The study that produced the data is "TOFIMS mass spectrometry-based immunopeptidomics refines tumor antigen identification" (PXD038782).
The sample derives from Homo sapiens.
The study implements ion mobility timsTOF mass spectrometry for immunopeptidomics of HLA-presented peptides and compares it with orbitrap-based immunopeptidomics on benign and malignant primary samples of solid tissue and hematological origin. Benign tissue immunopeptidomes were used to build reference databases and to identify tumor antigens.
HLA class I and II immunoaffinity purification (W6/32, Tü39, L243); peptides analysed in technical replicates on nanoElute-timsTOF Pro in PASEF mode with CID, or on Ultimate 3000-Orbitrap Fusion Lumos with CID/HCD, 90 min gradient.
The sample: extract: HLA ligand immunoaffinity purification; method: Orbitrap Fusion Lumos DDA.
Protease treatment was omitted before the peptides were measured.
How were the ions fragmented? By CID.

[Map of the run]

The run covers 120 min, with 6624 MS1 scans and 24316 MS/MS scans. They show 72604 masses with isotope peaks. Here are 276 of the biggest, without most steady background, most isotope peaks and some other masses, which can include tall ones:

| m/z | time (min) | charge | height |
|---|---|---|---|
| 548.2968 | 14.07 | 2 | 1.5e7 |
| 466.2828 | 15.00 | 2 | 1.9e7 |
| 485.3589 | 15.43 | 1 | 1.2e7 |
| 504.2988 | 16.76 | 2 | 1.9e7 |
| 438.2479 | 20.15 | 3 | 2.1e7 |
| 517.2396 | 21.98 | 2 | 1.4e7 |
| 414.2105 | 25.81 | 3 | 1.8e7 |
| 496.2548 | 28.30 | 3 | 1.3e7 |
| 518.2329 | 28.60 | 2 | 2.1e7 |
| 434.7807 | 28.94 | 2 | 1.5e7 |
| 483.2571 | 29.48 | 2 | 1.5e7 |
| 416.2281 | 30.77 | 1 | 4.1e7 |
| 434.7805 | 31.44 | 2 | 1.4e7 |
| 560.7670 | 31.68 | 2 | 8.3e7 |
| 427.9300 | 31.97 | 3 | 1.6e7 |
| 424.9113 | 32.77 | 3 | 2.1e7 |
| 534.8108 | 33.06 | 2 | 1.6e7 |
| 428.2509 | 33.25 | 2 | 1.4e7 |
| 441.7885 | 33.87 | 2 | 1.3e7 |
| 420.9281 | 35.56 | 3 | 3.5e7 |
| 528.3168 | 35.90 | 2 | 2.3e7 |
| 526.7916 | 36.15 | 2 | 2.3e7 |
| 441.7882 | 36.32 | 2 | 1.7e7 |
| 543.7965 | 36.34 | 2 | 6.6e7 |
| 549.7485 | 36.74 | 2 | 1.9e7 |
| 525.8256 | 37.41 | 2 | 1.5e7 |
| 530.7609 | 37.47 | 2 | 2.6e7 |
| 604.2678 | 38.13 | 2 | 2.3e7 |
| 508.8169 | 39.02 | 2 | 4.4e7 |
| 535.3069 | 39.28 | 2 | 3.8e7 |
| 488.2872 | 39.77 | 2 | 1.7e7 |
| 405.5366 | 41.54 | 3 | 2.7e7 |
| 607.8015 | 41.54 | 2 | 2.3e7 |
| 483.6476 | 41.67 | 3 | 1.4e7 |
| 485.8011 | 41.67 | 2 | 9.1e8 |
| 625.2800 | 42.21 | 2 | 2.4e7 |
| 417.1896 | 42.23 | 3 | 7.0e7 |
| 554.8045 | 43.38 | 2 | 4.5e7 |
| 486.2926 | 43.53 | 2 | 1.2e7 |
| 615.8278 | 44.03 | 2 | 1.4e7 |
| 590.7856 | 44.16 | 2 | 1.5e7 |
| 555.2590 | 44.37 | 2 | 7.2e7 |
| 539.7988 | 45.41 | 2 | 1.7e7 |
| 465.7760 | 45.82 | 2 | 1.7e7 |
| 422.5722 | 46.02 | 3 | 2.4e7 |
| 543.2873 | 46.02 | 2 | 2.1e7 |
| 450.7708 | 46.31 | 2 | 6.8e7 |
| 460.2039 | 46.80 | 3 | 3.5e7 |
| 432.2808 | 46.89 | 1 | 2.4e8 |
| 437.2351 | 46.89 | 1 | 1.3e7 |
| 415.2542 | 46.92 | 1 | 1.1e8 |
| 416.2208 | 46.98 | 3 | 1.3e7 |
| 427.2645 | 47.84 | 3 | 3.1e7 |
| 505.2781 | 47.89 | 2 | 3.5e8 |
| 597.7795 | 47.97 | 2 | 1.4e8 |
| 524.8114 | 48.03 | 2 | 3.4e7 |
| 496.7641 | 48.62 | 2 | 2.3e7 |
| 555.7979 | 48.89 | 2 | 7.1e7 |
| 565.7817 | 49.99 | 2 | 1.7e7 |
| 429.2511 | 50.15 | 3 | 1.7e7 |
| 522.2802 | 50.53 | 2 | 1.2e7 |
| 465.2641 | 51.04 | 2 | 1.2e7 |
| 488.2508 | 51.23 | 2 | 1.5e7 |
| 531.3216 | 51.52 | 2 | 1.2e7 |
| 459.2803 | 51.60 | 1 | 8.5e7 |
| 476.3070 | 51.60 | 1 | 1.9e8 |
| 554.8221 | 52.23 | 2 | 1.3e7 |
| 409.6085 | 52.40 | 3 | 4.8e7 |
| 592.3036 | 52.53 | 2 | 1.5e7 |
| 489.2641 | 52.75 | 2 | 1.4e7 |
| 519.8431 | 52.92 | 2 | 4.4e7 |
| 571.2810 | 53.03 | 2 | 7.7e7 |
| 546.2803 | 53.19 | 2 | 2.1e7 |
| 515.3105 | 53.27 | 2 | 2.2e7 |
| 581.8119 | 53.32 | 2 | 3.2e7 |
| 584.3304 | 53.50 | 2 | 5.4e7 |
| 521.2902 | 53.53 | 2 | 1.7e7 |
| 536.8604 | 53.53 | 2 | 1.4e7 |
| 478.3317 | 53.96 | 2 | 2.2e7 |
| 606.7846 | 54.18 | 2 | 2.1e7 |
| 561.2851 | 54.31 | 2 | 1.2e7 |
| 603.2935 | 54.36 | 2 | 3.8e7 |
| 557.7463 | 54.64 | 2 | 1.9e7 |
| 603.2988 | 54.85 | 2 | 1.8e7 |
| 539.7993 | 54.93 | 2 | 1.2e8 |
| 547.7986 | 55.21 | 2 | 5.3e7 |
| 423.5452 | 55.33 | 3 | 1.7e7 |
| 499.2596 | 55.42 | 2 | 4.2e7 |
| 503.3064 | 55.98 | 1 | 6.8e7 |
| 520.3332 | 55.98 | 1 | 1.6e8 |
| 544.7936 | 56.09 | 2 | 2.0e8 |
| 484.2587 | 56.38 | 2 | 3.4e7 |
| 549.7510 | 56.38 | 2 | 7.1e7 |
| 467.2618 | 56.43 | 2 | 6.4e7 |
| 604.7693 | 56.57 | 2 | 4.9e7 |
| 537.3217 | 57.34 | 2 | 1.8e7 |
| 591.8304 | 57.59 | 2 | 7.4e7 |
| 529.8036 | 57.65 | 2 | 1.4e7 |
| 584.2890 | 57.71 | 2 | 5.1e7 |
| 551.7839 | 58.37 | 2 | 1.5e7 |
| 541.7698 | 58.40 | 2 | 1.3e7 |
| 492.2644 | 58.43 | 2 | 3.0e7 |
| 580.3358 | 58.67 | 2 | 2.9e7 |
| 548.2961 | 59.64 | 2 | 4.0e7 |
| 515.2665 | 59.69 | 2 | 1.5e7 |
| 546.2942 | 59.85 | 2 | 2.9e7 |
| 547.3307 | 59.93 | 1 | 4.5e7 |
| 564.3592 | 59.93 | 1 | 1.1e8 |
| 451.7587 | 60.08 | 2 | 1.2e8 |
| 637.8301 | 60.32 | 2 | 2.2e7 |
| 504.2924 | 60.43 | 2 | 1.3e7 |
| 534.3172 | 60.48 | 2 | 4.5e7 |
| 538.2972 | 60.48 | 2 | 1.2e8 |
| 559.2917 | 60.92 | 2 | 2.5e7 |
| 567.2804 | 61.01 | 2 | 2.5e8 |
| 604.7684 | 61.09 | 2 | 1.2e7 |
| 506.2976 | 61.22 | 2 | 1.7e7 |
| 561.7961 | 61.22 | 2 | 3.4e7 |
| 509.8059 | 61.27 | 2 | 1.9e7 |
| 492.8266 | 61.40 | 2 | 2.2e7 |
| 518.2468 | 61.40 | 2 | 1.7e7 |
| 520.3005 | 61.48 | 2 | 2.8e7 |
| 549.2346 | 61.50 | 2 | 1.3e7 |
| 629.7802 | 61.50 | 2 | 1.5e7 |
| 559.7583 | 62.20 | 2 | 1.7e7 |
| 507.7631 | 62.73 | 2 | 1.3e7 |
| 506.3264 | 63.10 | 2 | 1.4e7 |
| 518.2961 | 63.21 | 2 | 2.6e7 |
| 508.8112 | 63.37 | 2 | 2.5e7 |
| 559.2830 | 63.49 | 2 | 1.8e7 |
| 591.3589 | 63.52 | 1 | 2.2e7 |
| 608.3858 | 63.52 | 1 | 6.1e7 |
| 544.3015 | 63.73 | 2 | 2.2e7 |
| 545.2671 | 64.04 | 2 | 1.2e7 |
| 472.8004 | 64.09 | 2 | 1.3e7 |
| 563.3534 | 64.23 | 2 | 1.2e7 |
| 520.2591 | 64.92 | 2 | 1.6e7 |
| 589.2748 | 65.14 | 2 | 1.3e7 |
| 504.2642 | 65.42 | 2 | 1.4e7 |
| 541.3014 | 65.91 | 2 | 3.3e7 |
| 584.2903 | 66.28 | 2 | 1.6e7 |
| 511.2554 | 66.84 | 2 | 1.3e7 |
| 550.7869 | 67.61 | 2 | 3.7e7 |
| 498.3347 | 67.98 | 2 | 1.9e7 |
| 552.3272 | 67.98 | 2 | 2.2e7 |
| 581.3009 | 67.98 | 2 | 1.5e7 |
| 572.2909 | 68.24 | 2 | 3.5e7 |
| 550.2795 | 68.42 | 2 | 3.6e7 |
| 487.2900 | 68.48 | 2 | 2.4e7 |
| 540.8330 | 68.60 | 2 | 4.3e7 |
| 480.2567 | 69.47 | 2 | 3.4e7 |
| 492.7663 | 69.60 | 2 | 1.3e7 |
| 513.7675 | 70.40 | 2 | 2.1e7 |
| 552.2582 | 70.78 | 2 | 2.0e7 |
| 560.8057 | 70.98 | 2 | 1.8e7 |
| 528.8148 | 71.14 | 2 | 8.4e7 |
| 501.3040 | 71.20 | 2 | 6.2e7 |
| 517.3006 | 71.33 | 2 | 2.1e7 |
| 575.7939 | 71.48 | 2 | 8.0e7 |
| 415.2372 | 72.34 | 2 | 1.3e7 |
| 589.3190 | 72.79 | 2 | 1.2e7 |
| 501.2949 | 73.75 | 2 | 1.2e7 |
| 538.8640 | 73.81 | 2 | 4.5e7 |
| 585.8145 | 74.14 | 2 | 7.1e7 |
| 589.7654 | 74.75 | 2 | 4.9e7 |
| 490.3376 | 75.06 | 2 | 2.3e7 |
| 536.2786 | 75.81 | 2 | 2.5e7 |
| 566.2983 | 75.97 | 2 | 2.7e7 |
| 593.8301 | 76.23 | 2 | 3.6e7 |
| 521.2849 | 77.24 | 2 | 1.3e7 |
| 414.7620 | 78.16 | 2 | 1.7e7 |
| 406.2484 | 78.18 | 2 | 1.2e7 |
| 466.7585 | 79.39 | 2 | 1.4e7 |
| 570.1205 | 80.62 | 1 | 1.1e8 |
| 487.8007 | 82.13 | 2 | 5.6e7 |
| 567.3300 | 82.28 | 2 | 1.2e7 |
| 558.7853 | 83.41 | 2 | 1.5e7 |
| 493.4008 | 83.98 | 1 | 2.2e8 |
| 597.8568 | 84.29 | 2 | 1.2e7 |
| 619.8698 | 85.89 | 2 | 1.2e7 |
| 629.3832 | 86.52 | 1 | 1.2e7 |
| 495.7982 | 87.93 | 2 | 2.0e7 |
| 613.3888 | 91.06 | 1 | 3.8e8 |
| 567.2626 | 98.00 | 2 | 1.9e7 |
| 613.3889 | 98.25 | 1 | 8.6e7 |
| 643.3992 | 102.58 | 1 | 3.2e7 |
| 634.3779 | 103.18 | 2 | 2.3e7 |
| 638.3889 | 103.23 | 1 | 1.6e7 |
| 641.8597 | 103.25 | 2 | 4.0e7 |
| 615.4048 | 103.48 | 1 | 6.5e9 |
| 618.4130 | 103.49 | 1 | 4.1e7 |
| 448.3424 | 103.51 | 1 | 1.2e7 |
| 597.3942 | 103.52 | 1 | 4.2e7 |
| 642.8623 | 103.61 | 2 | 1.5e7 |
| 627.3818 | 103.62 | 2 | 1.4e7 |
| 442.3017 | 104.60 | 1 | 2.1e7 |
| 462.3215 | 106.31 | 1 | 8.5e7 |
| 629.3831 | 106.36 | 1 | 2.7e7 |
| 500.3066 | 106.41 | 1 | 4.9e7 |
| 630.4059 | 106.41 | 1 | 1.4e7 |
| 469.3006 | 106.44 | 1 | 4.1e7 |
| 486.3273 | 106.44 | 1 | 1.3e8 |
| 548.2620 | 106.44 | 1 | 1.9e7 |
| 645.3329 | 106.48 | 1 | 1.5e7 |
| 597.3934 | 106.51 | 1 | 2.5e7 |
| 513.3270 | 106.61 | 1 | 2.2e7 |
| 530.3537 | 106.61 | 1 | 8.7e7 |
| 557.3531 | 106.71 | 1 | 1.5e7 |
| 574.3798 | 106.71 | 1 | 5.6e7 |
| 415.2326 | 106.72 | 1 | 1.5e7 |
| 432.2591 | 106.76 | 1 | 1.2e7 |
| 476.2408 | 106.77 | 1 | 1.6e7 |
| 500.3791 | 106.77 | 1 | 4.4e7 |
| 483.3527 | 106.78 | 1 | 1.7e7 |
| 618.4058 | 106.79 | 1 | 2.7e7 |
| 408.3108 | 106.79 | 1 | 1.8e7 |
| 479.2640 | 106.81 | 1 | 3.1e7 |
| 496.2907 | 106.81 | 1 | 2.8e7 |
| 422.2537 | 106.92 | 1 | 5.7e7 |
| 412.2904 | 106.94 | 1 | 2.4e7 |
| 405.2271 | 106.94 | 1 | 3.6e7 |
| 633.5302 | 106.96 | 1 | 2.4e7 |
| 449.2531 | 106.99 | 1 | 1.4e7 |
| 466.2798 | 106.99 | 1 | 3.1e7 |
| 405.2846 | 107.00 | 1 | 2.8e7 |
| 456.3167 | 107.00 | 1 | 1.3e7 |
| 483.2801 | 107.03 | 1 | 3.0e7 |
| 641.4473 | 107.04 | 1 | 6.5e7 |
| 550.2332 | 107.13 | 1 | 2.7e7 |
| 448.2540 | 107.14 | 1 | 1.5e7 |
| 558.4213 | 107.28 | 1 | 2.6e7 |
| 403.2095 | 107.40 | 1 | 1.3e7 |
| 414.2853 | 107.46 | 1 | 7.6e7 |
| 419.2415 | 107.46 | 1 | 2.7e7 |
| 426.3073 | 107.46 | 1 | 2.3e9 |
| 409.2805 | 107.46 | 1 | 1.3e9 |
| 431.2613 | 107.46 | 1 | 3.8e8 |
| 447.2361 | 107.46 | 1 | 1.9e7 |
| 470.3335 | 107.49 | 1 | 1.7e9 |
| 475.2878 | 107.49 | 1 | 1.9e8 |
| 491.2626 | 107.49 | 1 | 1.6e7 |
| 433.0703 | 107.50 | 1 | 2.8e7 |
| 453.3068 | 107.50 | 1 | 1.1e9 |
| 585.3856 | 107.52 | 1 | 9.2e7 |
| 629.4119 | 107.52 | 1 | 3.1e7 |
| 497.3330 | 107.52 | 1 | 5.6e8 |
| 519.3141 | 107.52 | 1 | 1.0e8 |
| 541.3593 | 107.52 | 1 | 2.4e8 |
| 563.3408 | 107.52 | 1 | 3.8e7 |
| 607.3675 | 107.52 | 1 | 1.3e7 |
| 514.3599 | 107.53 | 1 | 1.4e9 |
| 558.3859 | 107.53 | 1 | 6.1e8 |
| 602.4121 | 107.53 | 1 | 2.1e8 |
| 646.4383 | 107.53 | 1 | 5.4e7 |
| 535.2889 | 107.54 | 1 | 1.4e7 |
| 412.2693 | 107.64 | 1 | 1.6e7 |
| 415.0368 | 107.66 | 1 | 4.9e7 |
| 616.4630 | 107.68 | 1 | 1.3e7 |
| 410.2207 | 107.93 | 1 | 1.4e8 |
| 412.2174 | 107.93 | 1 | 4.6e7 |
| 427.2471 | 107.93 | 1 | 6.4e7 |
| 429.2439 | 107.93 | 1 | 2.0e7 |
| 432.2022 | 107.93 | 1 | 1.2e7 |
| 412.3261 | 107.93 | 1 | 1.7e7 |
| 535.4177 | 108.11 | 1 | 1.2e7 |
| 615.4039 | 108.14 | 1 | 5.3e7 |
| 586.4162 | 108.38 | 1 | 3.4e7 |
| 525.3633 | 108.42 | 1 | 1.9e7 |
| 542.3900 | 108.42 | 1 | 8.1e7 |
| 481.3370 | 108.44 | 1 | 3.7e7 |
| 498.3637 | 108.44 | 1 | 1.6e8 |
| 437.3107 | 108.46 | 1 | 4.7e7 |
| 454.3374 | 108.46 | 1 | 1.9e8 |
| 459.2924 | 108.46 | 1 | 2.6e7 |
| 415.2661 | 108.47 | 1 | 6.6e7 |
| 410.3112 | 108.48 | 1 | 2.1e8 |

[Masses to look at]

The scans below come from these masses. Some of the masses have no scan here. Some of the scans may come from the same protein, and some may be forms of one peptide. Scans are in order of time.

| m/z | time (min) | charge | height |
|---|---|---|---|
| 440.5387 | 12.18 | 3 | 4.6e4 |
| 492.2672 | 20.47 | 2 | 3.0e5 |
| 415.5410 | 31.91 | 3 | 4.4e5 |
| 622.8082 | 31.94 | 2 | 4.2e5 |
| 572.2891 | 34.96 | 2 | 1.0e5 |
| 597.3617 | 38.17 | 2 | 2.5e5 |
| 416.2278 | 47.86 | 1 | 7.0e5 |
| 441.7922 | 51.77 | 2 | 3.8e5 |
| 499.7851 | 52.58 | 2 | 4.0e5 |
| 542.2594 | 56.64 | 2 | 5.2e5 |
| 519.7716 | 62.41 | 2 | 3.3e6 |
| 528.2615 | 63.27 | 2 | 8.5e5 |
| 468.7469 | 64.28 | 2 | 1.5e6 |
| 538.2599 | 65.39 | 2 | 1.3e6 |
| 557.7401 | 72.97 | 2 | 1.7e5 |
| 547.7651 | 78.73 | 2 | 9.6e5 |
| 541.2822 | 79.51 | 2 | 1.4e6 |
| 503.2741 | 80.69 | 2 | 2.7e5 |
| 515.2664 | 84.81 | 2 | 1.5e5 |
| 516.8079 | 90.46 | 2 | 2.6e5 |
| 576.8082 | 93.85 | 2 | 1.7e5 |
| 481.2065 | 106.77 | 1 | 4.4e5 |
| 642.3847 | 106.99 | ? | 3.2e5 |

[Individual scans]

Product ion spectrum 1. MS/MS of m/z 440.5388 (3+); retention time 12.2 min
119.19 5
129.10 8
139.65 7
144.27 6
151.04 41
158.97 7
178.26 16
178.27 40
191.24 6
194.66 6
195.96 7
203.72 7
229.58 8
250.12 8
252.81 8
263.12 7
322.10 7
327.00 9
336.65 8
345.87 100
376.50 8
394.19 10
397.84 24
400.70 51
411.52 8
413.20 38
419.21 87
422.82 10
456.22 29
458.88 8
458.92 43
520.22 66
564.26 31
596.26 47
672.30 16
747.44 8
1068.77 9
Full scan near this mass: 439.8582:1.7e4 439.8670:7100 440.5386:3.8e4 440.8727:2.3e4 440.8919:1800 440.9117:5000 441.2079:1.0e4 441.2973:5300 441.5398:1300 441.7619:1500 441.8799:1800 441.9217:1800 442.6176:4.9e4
Interpretation: not identified

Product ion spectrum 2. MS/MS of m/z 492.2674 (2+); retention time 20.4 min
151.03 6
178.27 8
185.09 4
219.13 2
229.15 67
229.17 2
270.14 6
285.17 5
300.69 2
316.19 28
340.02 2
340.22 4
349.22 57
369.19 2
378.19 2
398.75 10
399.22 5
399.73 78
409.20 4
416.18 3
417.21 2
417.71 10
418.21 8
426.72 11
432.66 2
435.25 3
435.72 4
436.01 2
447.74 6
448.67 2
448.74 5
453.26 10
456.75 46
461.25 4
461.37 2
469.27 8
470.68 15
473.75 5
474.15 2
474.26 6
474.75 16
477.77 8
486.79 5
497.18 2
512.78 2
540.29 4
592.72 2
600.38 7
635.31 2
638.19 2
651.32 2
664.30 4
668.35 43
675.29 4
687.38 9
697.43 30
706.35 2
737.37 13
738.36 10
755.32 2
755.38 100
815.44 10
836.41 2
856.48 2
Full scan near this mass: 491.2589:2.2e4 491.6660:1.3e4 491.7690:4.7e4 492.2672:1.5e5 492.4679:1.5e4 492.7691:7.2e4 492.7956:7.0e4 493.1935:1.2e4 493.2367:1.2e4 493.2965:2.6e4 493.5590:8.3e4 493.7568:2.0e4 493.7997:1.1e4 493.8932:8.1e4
Interpretation: APQRSQSPL
Confidence: 99%
Fragment annotation: 755.38 [b7]; 229.15 [y2]; 456.75 [y8++]; 668.35 [b6]; 316.19 [y3]; 737.37 [b7-H2O]; 426.72 [b8++]; 815.44 [y7]; 417.71 [b8-H2O++]; 453.26 [b4]; 687.38 [y6]; 418.21 [b8-NH3++]; 447.74 [y8-H2O++]; 399.22 [y7-H2O++]; 540.29 [b5]; 185.09 [internal-SP]; 651.32 [b6-NH3]; 369.19 [b7-H2O++]; 378.19 [b7++]

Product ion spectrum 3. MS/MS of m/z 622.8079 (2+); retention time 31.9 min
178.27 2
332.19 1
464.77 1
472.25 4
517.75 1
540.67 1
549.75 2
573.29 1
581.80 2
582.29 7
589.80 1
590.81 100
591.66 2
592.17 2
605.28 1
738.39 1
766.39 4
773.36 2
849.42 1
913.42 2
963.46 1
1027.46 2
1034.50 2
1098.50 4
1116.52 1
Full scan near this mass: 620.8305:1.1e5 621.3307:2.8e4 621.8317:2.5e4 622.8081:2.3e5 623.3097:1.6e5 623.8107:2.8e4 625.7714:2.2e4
Interpretation: RVSEFFM(ox)NAK
Confidence: 90%
Fragment annotation: 590.81 [precursor-CH4SO++]; 472.25 [b4]; 766.39 [b6]; 1098.50 [b9]; 913.42 [b7]; 773.36 [y6]; 549.75 [b9++]; 1034.50 [b9-CH4SO]; 1027.46 [b8]; 849.42 [b7-CH4SO]; 963.46 [b8-CH4SO]; 738.39 [a6]; 332.19 [y3]

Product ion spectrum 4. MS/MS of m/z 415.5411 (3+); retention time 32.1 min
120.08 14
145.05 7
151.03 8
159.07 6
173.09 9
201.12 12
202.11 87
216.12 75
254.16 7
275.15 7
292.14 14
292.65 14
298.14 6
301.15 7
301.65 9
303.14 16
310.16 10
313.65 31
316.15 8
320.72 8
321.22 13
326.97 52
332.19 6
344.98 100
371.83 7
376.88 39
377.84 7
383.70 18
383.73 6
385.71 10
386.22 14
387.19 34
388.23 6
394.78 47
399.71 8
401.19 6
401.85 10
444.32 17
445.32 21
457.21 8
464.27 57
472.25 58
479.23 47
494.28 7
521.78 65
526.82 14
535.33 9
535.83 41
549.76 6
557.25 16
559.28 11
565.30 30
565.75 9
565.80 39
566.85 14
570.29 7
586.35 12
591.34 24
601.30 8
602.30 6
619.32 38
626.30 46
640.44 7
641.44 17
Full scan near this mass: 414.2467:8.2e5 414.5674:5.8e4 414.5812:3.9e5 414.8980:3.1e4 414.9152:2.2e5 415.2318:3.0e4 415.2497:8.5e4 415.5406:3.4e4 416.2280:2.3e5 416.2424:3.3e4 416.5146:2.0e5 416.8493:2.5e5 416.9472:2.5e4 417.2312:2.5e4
The same neutral mass as scan 3, in a different charge state and at about the same time. Recurring here: that scan's b4, b9++ and y3.
Interpretation: RVSEFFM(ox)NAK
Confidence: 99%
Fragment annotation: 472.25 [b4]; 479.23 [y4]; 626.30 [y5]; 619.32 [b5]; 387.19 [y6++]; 313.65 [y5++]; 383.70 [b6++]; 120.08 [b2-NH3++]; 201.12 [y2-NH3]; 310.16 [b5++]; 301.65 [b5-NH3++]; 457.21 [b7++]; 316.15 [internal-VSE]; 298.14 [internal-VSE-H2O]; 602.30 [b5-NH3]; 549.76 [b9++]; 332.19 [y3]

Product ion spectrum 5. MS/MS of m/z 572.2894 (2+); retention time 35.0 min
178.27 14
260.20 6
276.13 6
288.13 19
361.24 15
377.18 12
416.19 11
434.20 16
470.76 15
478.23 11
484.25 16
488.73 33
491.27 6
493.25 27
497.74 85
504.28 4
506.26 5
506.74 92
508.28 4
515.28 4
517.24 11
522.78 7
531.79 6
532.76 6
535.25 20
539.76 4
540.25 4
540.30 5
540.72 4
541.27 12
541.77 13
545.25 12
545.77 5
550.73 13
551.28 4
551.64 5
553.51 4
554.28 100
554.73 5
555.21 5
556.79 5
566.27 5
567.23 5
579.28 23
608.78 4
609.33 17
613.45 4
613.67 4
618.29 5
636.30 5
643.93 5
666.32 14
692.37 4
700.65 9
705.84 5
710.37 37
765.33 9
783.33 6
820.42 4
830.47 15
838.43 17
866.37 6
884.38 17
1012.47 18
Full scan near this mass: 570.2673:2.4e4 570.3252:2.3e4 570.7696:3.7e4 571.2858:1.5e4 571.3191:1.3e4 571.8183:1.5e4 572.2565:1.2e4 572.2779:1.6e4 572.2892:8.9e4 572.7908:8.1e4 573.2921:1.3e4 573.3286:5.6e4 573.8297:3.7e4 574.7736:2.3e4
Interpretation: GTFQTTM(ox)TKL
Confidence: 99%
Fragment annotation: 506.74 [b9++]; 497.74 [b9-H2O++]; 710.37 [y6]; 493.25 [y8++]; 535.25 [b5]; 288.13 [b3-H2O]; 1012.47 [b9]; 838.43 [y7]; 884.38 [b8]; 609.33 [y5]; 434.20 [b4]; 484.25 [y8-H2O++]; 361.24 [y3]; 377.18 [internal-TFQ]; 416.19 [b4-H2O]; 478.23 [internal-TFQT]; 517.24 [b5-H2O]; 765.33 [b7-H2O]; 260.20 [y2]; 783.33 [b7]; 866.37 [b8-H2O]; 276.13 [internal-FQ]; 636.30 [b6]; 618.29 [b6-H2O]; 820.42 [y7-H2O]; 508.28 [y4]; 692.37 [y6-H2O]

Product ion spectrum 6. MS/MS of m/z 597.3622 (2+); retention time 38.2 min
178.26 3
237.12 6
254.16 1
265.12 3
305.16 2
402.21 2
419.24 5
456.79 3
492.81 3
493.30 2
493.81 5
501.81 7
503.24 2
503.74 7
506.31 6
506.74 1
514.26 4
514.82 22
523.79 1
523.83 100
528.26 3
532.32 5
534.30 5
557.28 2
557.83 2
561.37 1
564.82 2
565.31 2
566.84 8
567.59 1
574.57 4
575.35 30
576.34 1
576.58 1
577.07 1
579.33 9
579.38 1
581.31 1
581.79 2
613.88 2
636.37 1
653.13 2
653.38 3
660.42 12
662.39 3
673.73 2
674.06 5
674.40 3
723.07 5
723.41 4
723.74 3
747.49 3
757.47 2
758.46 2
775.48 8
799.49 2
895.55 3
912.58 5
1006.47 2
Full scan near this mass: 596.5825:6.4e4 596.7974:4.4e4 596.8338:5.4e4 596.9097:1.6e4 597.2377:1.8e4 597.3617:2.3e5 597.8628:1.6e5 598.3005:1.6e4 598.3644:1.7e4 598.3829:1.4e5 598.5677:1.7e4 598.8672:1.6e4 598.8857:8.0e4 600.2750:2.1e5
Interpretation: TYLRKIPRF
Confidence: 99%
Fragment annotation: 514.82 [b8++]; 660.42 [y5]; 775.48 [b6]; 237.12 [a2]; 506.31 [b8-NH3++]; 534.30 [b4]; 912.58 [y7-NH3]; 419.24 [y3]; 532.32 [y4]; 265.12 [b2]; 662.39 [b5]; 747.49 [a6]; 456.79 [y7-NH3++]; 758.46 [b6-NH3]; 402.21 [y3-NH3]; 799.49 [y6-NH3]; 757.47 [b6-H2O]; 305.16 [y2-NH3]

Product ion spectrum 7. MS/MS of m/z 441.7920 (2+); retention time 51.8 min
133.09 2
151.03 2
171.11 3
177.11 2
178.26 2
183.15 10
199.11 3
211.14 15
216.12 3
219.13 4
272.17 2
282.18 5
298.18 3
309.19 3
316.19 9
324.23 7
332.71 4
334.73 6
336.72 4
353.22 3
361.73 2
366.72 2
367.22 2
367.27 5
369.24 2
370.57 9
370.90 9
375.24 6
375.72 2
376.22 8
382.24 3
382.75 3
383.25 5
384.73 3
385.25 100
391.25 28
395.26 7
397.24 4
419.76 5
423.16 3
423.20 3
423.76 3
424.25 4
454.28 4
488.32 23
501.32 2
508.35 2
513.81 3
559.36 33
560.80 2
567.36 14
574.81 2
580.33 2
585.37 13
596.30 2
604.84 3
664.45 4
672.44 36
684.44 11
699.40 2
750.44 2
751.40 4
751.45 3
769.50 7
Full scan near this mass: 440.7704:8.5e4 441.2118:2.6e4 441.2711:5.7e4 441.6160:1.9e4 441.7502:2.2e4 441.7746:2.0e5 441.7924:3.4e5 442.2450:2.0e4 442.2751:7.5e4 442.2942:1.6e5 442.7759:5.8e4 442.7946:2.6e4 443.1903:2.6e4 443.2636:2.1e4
Interpretation: LPLALRTV
Confidence: 99%
Fragment annotation: 385.25 [y7++]; 672.44 [y6]; 559.36 [y5]; 488.32 [y4]; 211.14 [b2]; 183.15 [a2]; 769.50 [y7]; 395.26 [b4]; 324.23 [b3]; 375.24 [y3]; 383.25 [b7++]; 367.27 [a4]; 282.18 [internal-PLA]; 336.72 [y6++]; 219.13 [y2]; 664.45 [b6]; 508.35 [b5]
Further peaks fit a co-eluting peptide: TPVRLPSI, charge 2, m/z 441.77; its peaks: 199.11 [b2]; 298.18 [b3]; 316.19 [y3]; 454.28 [b4]; 567.36 [b5]; 585.37 [y5]; 684.44 [y6]

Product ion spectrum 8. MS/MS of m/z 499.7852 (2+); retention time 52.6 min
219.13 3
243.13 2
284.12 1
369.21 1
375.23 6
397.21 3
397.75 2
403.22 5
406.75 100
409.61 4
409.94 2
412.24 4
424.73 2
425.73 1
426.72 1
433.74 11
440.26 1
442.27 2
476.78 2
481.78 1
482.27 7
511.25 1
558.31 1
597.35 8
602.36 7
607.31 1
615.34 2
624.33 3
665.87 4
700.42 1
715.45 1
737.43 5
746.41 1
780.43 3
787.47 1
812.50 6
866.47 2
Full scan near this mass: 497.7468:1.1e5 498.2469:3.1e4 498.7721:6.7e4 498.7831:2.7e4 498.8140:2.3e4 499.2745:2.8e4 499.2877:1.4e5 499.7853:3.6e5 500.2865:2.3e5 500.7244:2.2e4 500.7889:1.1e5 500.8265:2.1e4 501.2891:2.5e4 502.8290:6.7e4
Interpretation: DAPLNIRSI
Confidence: 99%
Fragment annotation: 406.75 [y7++]; 602.36 [y5]; 375.23 [y3]; 812.50 [y7]; 780.43 [b7]; 624.33 [b6]; 219.13 [y2]; 397.21 [b4]; 397.75 [y7-H2O++]; 442.27 [y8++]; 369.21 [a4]; 715.45 [y6]; 284.12 [b3]; 511.25 [b5]; 607.31 [b6-NH3]

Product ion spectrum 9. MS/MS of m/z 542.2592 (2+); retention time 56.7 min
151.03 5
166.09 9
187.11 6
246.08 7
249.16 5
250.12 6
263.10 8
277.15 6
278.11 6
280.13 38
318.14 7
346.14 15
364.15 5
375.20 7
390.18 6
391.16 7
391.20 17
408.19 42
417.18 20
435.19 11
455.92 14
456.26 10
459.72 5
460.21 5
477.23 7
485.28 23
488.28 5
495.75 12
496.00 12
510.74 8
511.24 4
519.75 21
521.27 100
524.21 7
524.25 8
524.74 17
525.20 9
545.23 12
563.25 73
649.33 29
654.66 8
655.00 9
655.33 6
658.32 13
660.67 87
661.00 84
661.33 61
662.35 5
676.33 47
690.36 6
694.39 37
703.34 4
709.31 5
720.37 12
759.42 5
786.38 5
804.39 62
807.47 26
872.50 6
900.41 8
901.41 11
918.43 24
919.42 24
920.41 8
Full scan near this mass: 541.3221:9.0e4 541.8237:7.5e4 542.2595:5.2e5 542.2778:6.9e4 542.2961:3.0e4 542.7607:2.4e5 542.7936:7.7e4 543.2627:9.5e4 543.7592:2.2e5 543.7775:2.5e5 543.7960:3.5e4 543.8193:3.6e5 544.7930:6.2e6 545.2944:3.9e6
Interpretation: EYAAQLQNF
Confidence: 99%
Fragment annotation: 521.27 [y4]; 563.25 [b5]; 804.39 [b7]; 676.33 [b6]; 408.19 [y3]; 280.13 [y2]; 649.33 [y5]; 918.43 [b8]; 417.18 [b4-H2O]; 346.14 [b3-H2O]; 658.32 [b6-H2O]; 720.37 [y6]; 545.23 [b5-H2O]; 435.19 [b4]; 901.41 [b8-NH3]; 166.09 [y1]; 263.10 [y2-NH3]; 900.41 [b8-H2O]; 391.16 [y3-NH3]; 390.18 [y3-H2O]; 786.38 [b7-H2O]; 364.15 [b3]; 703.34 [y6-NH3]

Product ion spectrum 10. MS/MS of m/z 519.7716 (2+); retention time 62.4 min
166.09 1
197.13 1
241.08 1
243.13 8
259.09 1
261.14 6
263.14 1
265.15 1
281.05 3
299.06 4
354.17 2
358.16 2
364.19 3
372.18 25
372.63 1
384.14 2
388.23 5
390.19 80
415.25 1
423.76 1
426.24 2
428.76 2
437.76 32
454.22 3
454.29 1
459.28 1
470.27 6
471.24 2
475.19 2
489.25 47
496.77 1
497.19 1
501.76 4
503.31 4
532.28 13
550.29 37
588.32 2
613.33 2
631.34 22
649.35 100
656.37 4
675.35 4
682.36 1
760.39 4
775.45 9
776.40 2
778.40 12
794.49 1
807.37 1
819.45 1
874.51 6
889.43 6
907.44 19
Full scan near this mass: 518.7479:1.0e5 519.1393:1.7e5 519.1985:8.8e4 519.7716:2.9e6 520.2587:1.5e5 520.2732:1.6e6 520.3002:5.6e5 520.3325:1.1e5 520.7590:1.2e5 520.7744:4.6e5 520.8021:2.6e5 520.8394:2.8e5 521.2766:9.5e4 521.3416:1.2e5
Interpretation: VYTSVVEEL
Confidence: 99%
Fragment annotation: 649.35 [b6]; 390.19 [y3]; 489.25 [y4]; 550.29 [b5]; 372.18 [y3-H2O]; 631.34 [b6-H2O]; 907.44 [b8]; 532.28 [b5-H2O]; 778.40 [b7]; 243.13 [y2-H2O]; 261.14 [y2]; 889.43 [b8-H2O]; 760.39 [b7-H2O]; 675.35 [y6]; 364.19 [b3]; 588.32 [y5]; 471.24 [y4-H2O]; 776.40 [y7]; 358.16 [internal-VEE]; 259.09 [internal-EE]; 263.14 [b2]; 241.08 [internal-EE-H2O]

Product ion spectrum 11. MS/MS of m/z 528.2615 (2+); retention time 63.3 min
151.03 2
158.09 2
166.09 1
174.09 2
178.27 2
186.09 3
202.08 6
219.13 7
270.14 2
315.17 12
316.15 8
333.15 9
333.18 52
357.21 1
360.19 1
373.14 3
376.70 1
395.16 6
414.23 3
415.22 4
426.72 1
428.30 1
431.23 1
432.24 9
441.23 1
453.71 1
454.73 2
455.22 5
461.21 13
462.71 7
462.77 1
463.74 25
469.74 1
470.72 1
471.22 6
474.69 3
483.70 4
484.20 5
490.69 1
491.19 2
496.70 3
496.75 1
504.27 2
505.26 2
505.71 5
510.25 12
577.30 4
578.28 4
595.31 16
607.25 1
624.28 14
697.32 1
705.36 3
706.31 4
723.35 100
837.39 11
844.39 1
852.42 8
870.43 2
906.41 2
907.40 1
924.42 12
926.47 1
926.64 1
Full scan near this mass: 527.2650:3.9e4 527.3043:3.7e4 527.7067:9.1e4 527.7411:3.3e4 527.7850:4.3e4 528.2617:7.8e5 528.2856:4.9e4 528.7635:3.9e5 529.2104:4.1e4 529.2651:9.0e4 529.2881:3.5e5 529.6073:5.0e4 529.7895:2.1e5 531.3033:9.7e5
Interpretation: NAFQYVNSI
Confidence: 99%
Fragment annotation: 723.35 [b6]; 333.18 [y3]; 595.31 [y5]; 624.28 [b5]; 461.21 [b4]; 924.42 [b8]; 315.17 [y3-H2O]; 837.39 [b7]; 432.24 [y4]; 333.15 [b3]; 852.42 [y7-H2O]; 316.15 [y3-NH3]; 219.13 [y2]; 202.08 [internal-NS]; 706.31 [b6-NH3]; 415.22 [y4-NH3]; 578.28 [y5-NH3]; 577.30 [y5-H2O]; 705.36 [y6-H2O]; 186.09 [b2]; 414.23 [y4-H2O]; 906.41 [b8-H2O]; 174.09 [internal-NS-CO]; 870.43 [y7]; 158.09 [a2]; 907.40 [b8-NH3]; 607.25 [b5-NH3]

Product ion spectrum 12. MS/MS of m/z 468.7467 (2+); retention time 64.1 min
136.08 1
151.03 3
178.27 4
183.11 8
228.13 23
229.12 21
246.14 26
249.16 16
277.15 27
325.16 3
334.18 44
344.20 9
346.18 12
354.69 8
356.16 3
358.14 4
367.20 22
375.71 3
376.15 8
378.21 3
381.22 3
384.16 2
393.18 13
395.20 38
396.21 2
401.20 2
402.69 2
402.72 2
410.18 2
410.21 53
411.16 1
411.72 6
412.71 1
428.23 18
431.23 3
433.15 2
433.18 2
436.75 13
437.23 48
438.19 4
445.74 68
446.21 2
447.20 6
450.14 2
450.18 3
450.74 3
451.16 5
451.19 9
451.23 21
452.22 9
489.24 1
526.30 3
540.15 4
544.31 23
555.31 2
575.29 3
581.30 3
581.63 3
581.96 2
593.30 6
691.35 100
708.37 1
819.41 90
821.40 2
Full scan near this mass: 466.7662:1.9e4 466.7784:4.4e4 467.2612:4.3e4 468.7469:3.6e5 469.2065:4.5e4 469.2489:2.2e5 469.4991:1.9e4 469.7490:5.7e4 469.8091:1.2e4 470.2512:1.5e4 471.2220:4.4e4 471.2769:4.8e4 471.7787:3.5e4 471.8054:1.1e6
Interpretation: VPFSLM(ox)QV
Confidence: 98%
Fragment annotation: 691.35 [b6]; 819.41 [b7]; 246.14 [y2]; 228.13 [y2-H2O]; 544.31 [b5]; 229.12 [y2-NH3]; 393.18 [y3]; 436.75 [precursor-CH4SO++]; 344.20 [b3]; 376.15 [y3-NH3]; 593.30 [y5]; 431.23 [b4]; 575.29 [y5-H2O]; 526.30 [b5-H2O]; 489.24 [y4-NH3]

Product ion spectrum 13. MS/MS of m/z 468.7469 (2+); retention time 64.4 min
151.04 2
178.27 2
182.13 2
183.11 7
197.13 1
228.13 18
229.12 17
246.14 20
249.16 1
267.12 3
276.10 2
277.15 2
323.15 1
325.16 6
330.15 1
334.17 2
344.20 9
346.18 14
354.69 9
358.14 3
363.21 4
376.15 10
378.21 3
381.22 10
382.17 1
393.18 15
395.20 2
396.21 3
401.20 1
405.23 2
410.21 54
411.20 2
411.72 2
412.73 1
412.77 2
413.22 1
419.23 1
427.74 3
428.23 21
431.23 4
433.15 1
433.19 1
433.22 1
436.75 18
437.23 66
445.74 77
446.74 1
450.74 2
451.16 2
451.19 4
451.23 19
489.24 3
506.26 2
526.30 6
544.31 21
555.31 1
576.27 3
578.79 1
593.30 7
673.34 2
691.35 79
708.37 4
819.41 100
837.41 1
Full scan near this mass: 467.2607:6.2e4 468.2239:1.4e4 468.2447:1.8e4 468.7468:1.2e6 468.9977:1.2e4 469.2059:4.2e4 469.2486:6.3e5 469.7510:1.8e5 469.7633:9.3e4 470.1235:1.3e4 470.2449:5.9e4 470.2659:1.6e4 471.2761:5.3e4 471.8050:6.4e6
Same precursor as scan 12 and at about the same time. Recurring here: that scan's b3, b4, b5, b6, b7, y2, y3 and y5.
Interpretation: VPFSLM(ox)QV
Confidence: 99%
Fragment annotation: 819.41 [b7]; 691.35 [b6]; 544.31 [b5]; 246.14 [y2]; 228.13 [y2-H2O]; 436.75 [precursor-CH4SO++]; 229.12 [y2-NH3]; 393.18 [y3]; 376.15 [y3-NH3]; 344.20 [b3]; 593.30 [y5]; 526.30 [b5-H2O]; 431.23 [b4]; 489.24 [y4-NH3]; 576.27 [y5-NH3]; 673.34 [b6-H2O]; 506.26 [y4]; 276.10 [internal-M(ox)Q]; 197.13 [b2]; 837.41 [y7]; 413.22 [b4-H2O]

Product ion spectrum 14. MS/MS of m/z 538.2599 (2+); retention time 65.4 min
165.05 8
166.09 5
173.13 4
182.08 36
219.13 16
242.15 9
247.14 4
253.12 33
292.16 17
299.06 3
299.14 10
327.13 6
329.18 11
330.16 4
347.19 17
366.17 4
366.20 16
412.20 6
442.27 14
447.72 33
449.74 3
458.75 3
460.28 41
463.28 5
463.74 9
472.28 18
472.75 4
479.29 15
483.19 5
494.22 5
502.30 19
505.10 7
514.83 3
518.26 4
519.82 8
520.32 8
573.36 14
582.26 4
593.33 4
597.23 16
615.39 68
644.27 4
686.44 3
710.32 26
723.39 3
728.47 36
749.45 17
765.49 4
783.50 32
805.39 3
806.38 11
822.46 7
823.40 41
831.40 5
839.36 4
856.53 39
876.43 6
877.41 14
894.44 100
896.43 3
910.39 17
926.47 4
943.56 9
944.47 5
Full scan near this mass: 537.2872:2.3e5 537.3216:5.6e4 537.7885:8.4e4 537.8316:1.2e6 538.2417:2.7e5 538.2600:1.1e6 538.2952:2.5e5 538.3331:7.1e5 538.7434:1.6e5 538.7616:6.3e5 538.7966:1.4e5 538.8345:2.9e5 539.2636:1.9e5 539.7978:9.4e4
Interpretation: ATM(ox)YNLLAY
Confidence: 99%
Fragment annotation: 894.44 [b8]; 823.40 [b7]; 182.08 [y1]; 253.12 [y2]; 710.32 [b6]; 597.23 [b5]; 366.20 [y3]; 479.29 [y4]; 877.41 [b8-NH3]; 806.38 [b7-NH3]; 876.43 [b8-H2O]; 483.19 [b4]; 593.33 [y5]; 805.39 [b7-H2O]
Further peaks fit a co-eluting peptide: KYPLLLQSI, charge 2, m/z 537.83; its peaks: 219.13 [y2]; 292.16 [b2]; 347.19 [y3]; 460.28 [y4]; 502.30 [b4]; 573.36 [y5]; 615.39 [b5]; 686.44 [y6]; 728.47 [b6]; 783.50 [y7]; 856.53 [b7]; 943.56 [b8]

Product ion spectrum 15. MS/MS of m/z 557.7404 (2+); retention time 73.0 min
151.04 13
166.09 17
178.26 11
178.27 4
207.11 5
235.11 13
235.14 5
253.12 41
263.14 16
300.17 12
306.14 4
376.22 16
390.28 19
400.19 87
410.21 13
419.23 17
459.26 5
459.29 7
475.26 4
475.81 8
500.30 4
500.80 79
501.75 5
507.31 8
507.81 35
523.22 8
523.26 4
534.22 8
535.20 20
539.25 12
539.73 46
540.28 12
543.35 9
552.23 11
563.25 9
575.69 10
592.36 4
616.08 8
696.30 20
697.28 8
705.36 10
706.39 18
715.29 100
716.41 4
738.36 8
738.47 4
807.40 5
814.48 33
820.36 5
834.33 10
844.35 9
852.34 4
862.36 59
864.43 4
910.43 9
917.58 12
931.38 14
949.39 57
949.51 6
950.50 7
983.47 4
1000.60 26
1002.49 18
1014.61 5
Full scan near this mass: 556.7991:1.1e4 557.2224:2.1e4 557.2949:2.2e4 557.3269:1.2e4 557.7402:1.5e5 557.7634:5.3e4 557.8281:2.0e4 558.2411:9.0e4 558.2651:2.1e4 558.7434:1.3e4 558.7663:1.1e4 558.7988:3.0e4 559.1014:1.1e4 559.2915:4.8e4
Interpretation: VYSSDYFSF
Confidence: 99%
Fragment annotation: 715.29 [b6]; 400.19 [y3]; 862.36 [b7]; 949.39 [b8]; 253.12 [y2]; 166.09 [y1]; 263.14 [b2]; 931.38 [b8-H2O]; 235.11 [y2-H2O]; 552.23 [b5]; 834.33 [y7-H2O]; 844.35 [b7-H2O]; 563.25 [y4]; 534.22 [b5-H2O]; 697.28 [b6-H2O]; 235.14 [a2]; 852.34 [y7]

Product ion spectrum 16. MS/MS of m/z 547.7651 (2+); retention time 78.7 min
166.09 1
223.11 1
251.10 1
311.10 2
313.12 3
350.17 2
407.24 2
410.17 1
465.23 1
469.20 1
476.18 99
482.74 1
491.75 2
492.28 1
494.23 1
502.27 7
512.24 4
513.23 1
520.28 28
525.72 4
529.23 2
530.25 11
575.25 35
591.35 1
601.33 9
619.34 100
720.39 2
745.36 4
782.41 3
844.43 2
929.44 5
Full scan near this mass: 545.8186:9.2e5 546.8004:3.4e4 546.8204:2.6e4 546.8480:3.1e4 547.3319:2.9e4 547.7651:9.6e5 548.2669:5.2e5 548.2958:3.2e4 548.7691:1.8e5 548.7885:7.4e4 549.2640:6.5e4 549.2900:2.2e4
Interpretation: SYVGLVYM(ox)F
Confidence: 99%
Fragment annotation: 619.34 [b6]; 476.18 [y3]; 575.25 [y4]; 520.28 [b5]; 601.33 [b6-H2O]; 502.27 [b5-H2O]; 929.44 [b8]; 745.36 [y6]; 782.41 [b7]; 313.12 [y2]; 844.43 [y7]; 350.17 [b3]; 311.10 [internal-YM(ox)]; 410.17 [internal-VYM(ox)]; 166.09 [y1]; 223.11 [a2]; 591.35 [a6]; 251.10 [b2]; 492.28 [a5]

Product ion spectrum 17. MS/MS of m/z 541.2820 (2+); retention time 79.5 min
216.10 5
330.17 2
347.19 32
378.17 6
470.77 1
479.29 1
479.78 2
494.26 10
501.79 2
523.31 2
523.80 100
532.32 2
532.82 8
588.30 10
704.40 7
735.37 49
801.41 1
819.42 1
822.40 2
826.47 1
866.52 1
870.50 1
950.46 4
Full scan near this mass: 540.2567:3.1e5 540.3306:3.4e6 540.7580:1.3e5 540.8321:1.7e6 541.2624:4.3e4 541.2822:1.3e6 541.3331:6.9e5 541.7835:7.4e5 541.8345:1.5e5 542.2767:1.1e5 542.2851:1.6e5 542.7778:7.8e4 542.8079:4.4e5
Interpretation: VYDPLFSQL
Confidence: 99%
Fragment annotation: 735.37 [b6]; 347.19 [y3]; 588.30 [b5]; 494.26 [y4]; 704.40 [y6]; 378.17 [b3]; 216.10 [internal-SQ]; 950.46 [b8]; 822.40 [b7]; 330.17 [y3-NH3]; 819.42 [y7]; 801.41 [y7-H2O]

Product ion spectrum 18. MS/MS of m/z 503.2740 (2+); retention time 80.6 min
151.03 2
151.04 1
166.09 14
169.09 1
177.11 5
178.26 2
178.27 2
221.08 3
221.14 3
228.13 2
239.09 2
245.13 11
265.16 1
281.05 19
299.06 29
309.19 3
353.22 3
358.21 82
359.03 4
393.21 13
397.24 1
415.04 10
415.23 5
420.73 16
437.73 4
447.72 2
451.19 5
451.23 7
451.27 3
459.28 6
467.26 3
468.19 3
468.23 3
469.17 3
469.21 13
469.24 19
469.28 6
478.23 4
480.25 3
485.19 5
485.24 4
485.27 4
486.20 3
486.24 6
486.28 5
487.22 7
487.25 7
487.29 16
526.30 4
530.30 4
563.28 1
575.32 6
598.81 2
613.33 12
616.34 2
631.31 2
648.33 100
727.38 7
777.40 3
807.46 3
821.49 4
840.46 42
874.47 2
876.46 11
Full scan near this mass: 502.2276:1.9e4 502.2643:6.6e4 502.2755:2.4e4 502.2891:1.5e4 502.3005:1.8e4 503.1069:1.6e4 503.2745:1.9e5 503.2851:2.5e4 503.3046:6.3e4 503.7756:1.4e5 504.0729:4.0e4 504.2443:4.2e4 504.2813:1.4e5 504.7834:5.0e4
Interpretation: PFIPASNLF
Confidence: 60%
Runners-up: PFLPASNLF - 35%
The I/L forms fit the peaks equally well.
Fragment annotation under the best match: 648.33 [y6]; 358.21 [b3]; 840.46 [b8]; 166.09 [y1]; 393.21 [y3]; 613.33 [b6]; 245.13 [b2]; 727.38 [b7]; 526.30 [b5]; 480.25 [y4]; 228.13 [internal-NL]; 631.31 [y6-NH3]

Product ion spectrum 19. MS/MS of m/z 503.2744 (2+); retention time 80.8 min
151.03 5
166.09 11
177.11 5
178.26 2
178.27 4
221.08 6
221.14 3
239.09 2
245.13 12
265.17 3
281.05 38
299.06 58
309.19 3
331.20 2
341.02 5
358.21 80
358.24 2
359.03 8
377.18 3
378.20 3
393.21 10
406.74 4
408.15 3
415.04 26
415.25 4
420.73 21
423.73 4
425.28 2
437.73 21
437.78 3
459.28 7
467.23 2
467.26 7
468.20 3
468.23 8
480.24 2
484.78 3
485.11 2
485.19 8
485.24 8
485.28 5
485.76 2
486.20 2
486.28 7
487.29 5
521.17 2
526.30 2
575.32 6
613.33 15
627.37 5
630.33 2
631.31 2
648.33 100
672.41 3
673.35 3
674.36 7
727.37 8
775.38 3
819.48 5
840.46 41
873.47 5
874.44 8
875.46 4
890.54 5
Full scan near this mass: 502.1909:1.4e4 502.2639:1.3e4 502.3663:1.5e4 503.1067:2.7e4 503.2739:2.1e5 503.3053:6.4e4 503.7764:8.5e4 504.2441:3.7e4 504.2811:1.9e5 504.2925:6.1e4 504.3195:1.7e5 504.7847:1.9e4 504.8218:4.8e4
Interpretation: PFIPASNLF
Confidence: 60%
Runners-up: PFLPASNLF - 35%
The I/L forms fit the peaks equally well.
Fragment annotation under the best match: 648.33 [y6]; 358.21 [b3]; 840.46 [b8]; 613.33 [b6]; 245.13 [b2]; 166.09 [y1]; 393.21 [y3]; 727.37 [b7]; 480.24 [y4]; 526.30 [b5]; 630.33 [y6-H2O]; 631.31 [y6-NH3]

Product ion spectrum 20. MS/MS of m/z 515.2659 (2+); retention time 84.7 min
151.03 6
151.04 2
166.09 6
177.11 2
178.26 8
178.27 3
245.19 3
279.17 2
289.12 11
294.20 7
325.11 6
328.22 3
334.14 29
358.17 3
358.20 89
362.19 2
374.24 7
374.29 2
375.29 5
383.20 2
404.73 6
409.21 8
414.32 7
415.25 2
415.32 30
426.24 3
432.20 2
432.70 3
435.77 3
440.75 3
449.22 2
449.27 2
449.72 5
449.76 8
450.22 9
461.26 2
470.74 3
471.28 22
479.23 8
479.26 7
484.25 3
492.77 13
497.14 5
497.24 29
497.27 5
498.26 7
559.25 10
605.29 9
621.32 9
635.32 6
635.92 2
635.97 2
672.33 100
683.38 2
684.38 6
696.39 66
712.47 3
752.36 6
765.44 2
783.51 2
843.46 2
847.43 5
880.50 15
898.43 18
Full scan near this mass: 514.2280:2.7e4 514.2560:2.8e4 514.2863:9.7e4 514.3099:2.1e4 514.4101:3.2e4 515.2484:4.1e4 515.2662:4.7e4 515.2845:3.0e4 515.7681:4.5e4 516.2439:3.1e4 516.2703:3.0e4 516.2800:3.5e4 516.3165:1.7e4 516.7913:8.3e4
Interpretation: DAFPQLPEL
Confidence: 99%
Fragment annotation: 672.33 [b6]; 358.20 [y3]; 696.39 [y6]; 334.14 [b3]; 471.28 [y4]; 898.43 [b8]; 559.25 [b5]; 752.36 [b7-NH3]; 843.46 [y7]

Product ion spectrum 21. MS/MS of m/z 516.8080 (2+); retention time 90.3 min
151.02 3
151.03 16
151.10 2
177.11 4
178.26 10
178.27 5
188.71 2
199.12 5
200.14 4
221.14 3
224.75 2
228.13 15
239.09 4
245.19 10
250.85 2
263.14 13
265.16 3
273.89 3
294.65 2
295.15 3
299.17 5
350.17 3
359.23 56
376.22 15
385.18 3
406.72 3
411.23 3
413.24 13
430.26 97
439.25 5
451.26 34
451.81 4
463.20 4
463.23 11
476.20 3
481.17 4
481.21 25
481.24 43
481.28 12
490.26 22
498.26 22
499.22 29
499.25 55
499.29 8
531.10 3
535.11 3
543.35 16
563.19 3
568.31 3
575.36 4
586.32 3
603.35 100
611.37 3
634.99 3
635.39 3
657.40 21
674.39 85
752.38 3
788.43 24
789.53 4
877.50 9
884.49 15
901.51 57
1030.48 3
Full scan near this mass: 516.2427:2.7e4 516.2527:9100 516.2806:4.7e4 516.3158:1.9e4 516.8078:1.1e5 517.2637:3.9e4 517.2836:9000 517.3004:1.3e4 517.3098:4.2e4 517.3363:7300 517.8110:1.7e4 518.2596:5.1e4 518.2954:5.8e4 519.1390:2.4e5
Interpretation: VYINLANLI
Confidence: 99%
Fragment annotation: 603.35 [b5]; 430.26 [y4]; 674.39 [b6]; 901.51 [b8]; 359.23 [y3]; 788.43 [b7]; 490.26 [b4]; 657.40 [y6]; 543.35 [y5]; 376.22 [b3]; 884.49 [b8-NH3]; 228.13 [internal-IN]; 263.14 [b2]; 413.24 [y4-NH3]; 245.19 [y2]; 299.17 [internal-NLA]; 200.14 [internal-IN-CO]; 575.36 [a5]; 586.32 [b5-NH3]

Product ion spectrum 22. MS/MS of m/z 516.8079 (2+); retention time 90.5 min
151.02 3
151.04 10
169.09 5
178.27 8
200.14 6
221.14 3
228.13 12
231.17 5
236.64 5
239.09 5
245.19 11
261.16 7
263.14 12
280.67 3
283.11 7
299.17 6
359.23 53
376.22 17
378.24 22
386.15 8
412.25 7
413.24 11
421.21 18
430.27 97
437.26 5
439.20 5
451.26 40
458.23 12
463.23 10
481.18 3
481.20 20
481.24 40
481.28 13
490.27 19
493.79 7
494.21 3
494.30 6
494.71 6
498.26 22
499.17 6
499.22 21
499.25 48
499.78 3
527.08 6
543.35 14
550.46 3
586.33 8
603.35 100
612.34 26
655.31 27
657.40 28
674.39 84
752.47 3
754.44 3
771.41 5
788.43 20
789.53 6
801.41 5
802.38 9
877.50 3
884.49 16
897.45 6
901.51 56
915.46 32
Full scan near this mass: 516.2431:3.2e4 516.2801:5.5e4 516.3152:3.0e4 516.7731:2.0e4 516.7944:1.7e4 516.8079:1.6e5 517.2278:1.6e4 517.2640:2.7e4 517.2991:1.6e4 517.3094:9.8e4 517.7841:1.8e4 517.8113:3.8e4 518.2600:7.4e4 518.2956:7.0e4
The same precursor as scan 21 and at about the same time. Shared peaks include that scan's b6, b7, b8, y2, y3, y4, y5 and y6.
Interpretation: VYINLANLI
Confidence: 99%
Fragment annotation: 603.35 [b5]; 430.27 [y4]; 674.39 [b6]; 901.51 [b8]; 359.23 [y3]; 657.40 [y6]; 788.43 [b7]; 490.27 [b4]; 376.22 [b3]; 884.49 [b8-NH3]; 543.35 [y5]; 263.14 [b2]; 228.13 [internal-IN]; 413.24 [y4-NH3]; 245.19 [y2]; 586.33 [b5-NH3]; 412.25 [y4-H2O]; 200.14 [internal-IN-CO]; 299.17 [internal-NLA]; 771.41 [b7-NH3]
Further peaks fit a co-eluting peptide: TYGVSFFLV, charge 2, m/z 516.77; its peaks: 231.17 [y2]; 378.24 [y3]; 421.21 [b4]; 612.34 [y5]; 655.31 [b6]; 802.38 [b7]; 915.46 [b8]

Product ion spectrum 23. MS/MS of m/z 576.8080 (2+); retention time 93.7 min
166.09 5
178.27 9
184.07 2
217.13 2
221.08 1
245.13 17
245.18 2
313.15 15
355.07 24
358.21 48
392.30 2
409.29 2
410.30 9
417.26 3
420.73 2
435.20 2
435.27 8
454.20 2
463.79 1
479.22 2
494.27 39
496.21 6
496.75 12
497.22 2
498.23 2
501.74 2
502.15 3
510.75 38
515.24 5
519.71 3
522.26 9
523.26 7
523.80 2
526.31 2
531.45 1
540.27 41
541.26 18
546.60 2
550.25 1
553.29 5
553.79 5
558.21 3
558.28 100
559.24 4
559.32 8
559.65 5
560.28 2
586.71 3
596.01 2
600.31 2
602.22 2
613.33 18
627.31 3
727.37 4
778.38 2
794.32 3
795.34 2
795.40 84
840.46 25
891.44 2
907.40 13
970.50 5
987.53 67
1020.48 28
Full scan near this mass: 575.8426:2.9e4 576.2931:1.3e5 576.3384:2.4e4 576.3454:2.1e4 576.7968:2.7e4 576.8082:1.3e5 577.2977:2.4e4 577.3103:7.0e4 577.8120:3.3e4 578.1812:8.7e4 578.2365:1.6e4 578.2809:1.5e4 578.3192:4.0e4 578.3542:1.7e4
Interpretation: PFIPASNLFF
Confidence: 60%
Runners-up: PFLPASNLFF - 35%
The I/L forms fit the peaks equally well.
Fragment annotation under the best match: 795.40 [y7]; 987.53 [b9]; 358.21 [b3]; 840.46 [b8]; 613.33 [b6]; 245.13 [b2]; 313.15 [y2]; 523.26 [y4-NH3]; 166.09 [y1]; 970.50 [b9-NH3]; 727.37 [b7]; 627.31 [y5]; 217.13 [a2]; 526.31 [b5]; 778.38 [y7-NH3]

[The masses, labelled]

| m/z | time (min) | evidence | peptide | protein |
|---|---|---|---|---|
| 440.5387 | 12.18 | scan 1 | unlabelled | - |
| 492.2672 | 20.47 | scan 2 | APQRSQSPL | BAG3 |
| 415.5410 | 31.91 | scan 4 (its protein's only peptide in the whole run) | RVSEFFM(ox)NAK | ING3 (rests on one peptide) |
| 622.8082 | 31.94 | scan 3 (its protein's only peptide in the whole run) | RVSEFFM(ox)NAK | ING3 (rests on one peptide) |
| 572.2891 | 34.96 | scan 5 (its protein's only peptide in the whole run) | GTFQTTM(ox)TKL | CPNE3 (rests on one peptide) |
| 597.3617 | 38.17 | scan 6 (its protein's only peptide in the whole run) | TYLRKIPRF | CCDC14 (rests on one peptide) |
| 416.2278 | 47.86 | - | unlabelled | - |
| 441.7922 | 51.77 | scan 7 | LPLALRTV | AP5Z1 |
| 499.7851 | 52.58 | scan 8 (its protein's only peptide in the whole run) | DAPLNIRSI | TRAP1 (rests on one peptide) |
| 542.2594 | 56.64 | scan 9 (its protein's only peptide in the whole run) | EYAAQLQNF | FNBP1L (rests on one peptide) |
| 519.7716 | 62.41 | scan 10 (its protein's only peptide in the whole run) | VYTSVVEEL | MAN2B2 (rests on one peptide) |
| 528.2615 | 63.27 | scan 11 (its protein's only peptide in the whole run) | NAFQYVNSI | INTS10 (rests on one peptide) |
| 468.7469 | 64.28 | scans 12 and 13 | VPFSLM(ox)QV | TMEM104 |
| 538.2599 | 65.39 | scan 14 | ATM(ox)YNLLAY | IFIT3 |
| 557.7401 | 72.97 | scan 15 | VYSSDYFSF | USP24 |
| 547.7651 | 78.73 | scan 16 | SYVGLVYM(ox)F | TMEM104 |
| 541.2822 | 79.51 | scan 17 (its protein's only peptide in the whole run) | VYDPLFSQL | SRRD (rests on one peptide) |
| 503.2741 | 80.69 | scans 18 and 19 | PFIPASNLF (I or L uncertain) | TMTC3 (or a close relative) |
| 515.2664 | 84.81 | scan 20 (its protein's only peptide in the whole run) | DAFPQLPEL | ZNF408 (rests on one peptide) |
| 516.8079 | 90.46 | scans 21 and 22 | VYINLANLI | TMTC3 |
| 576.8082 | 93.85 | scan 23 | PFIPASNLFF (I or L uncertain) | TMTC3 (or a close relative) |
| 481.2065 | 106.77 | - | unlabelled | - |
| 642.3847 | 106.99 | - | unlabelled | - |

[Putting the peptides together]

- Scans 12, 13 and 16: 2 peptides of Transmembrane protein 104 (TMEM104, Q8NE00). These scans cover residues 14-22 and 167-174 of its 496 residues.
- Scans 18, 19, 21, 22 and 23: 3 peptides of Protein O-mannosyl-transferase TMTC3 (TMTC3, Q6ZXV5). These scans cover residues 358-367 and 530-538 of its 915 residues. 2 of the peptides could also come from a close relative.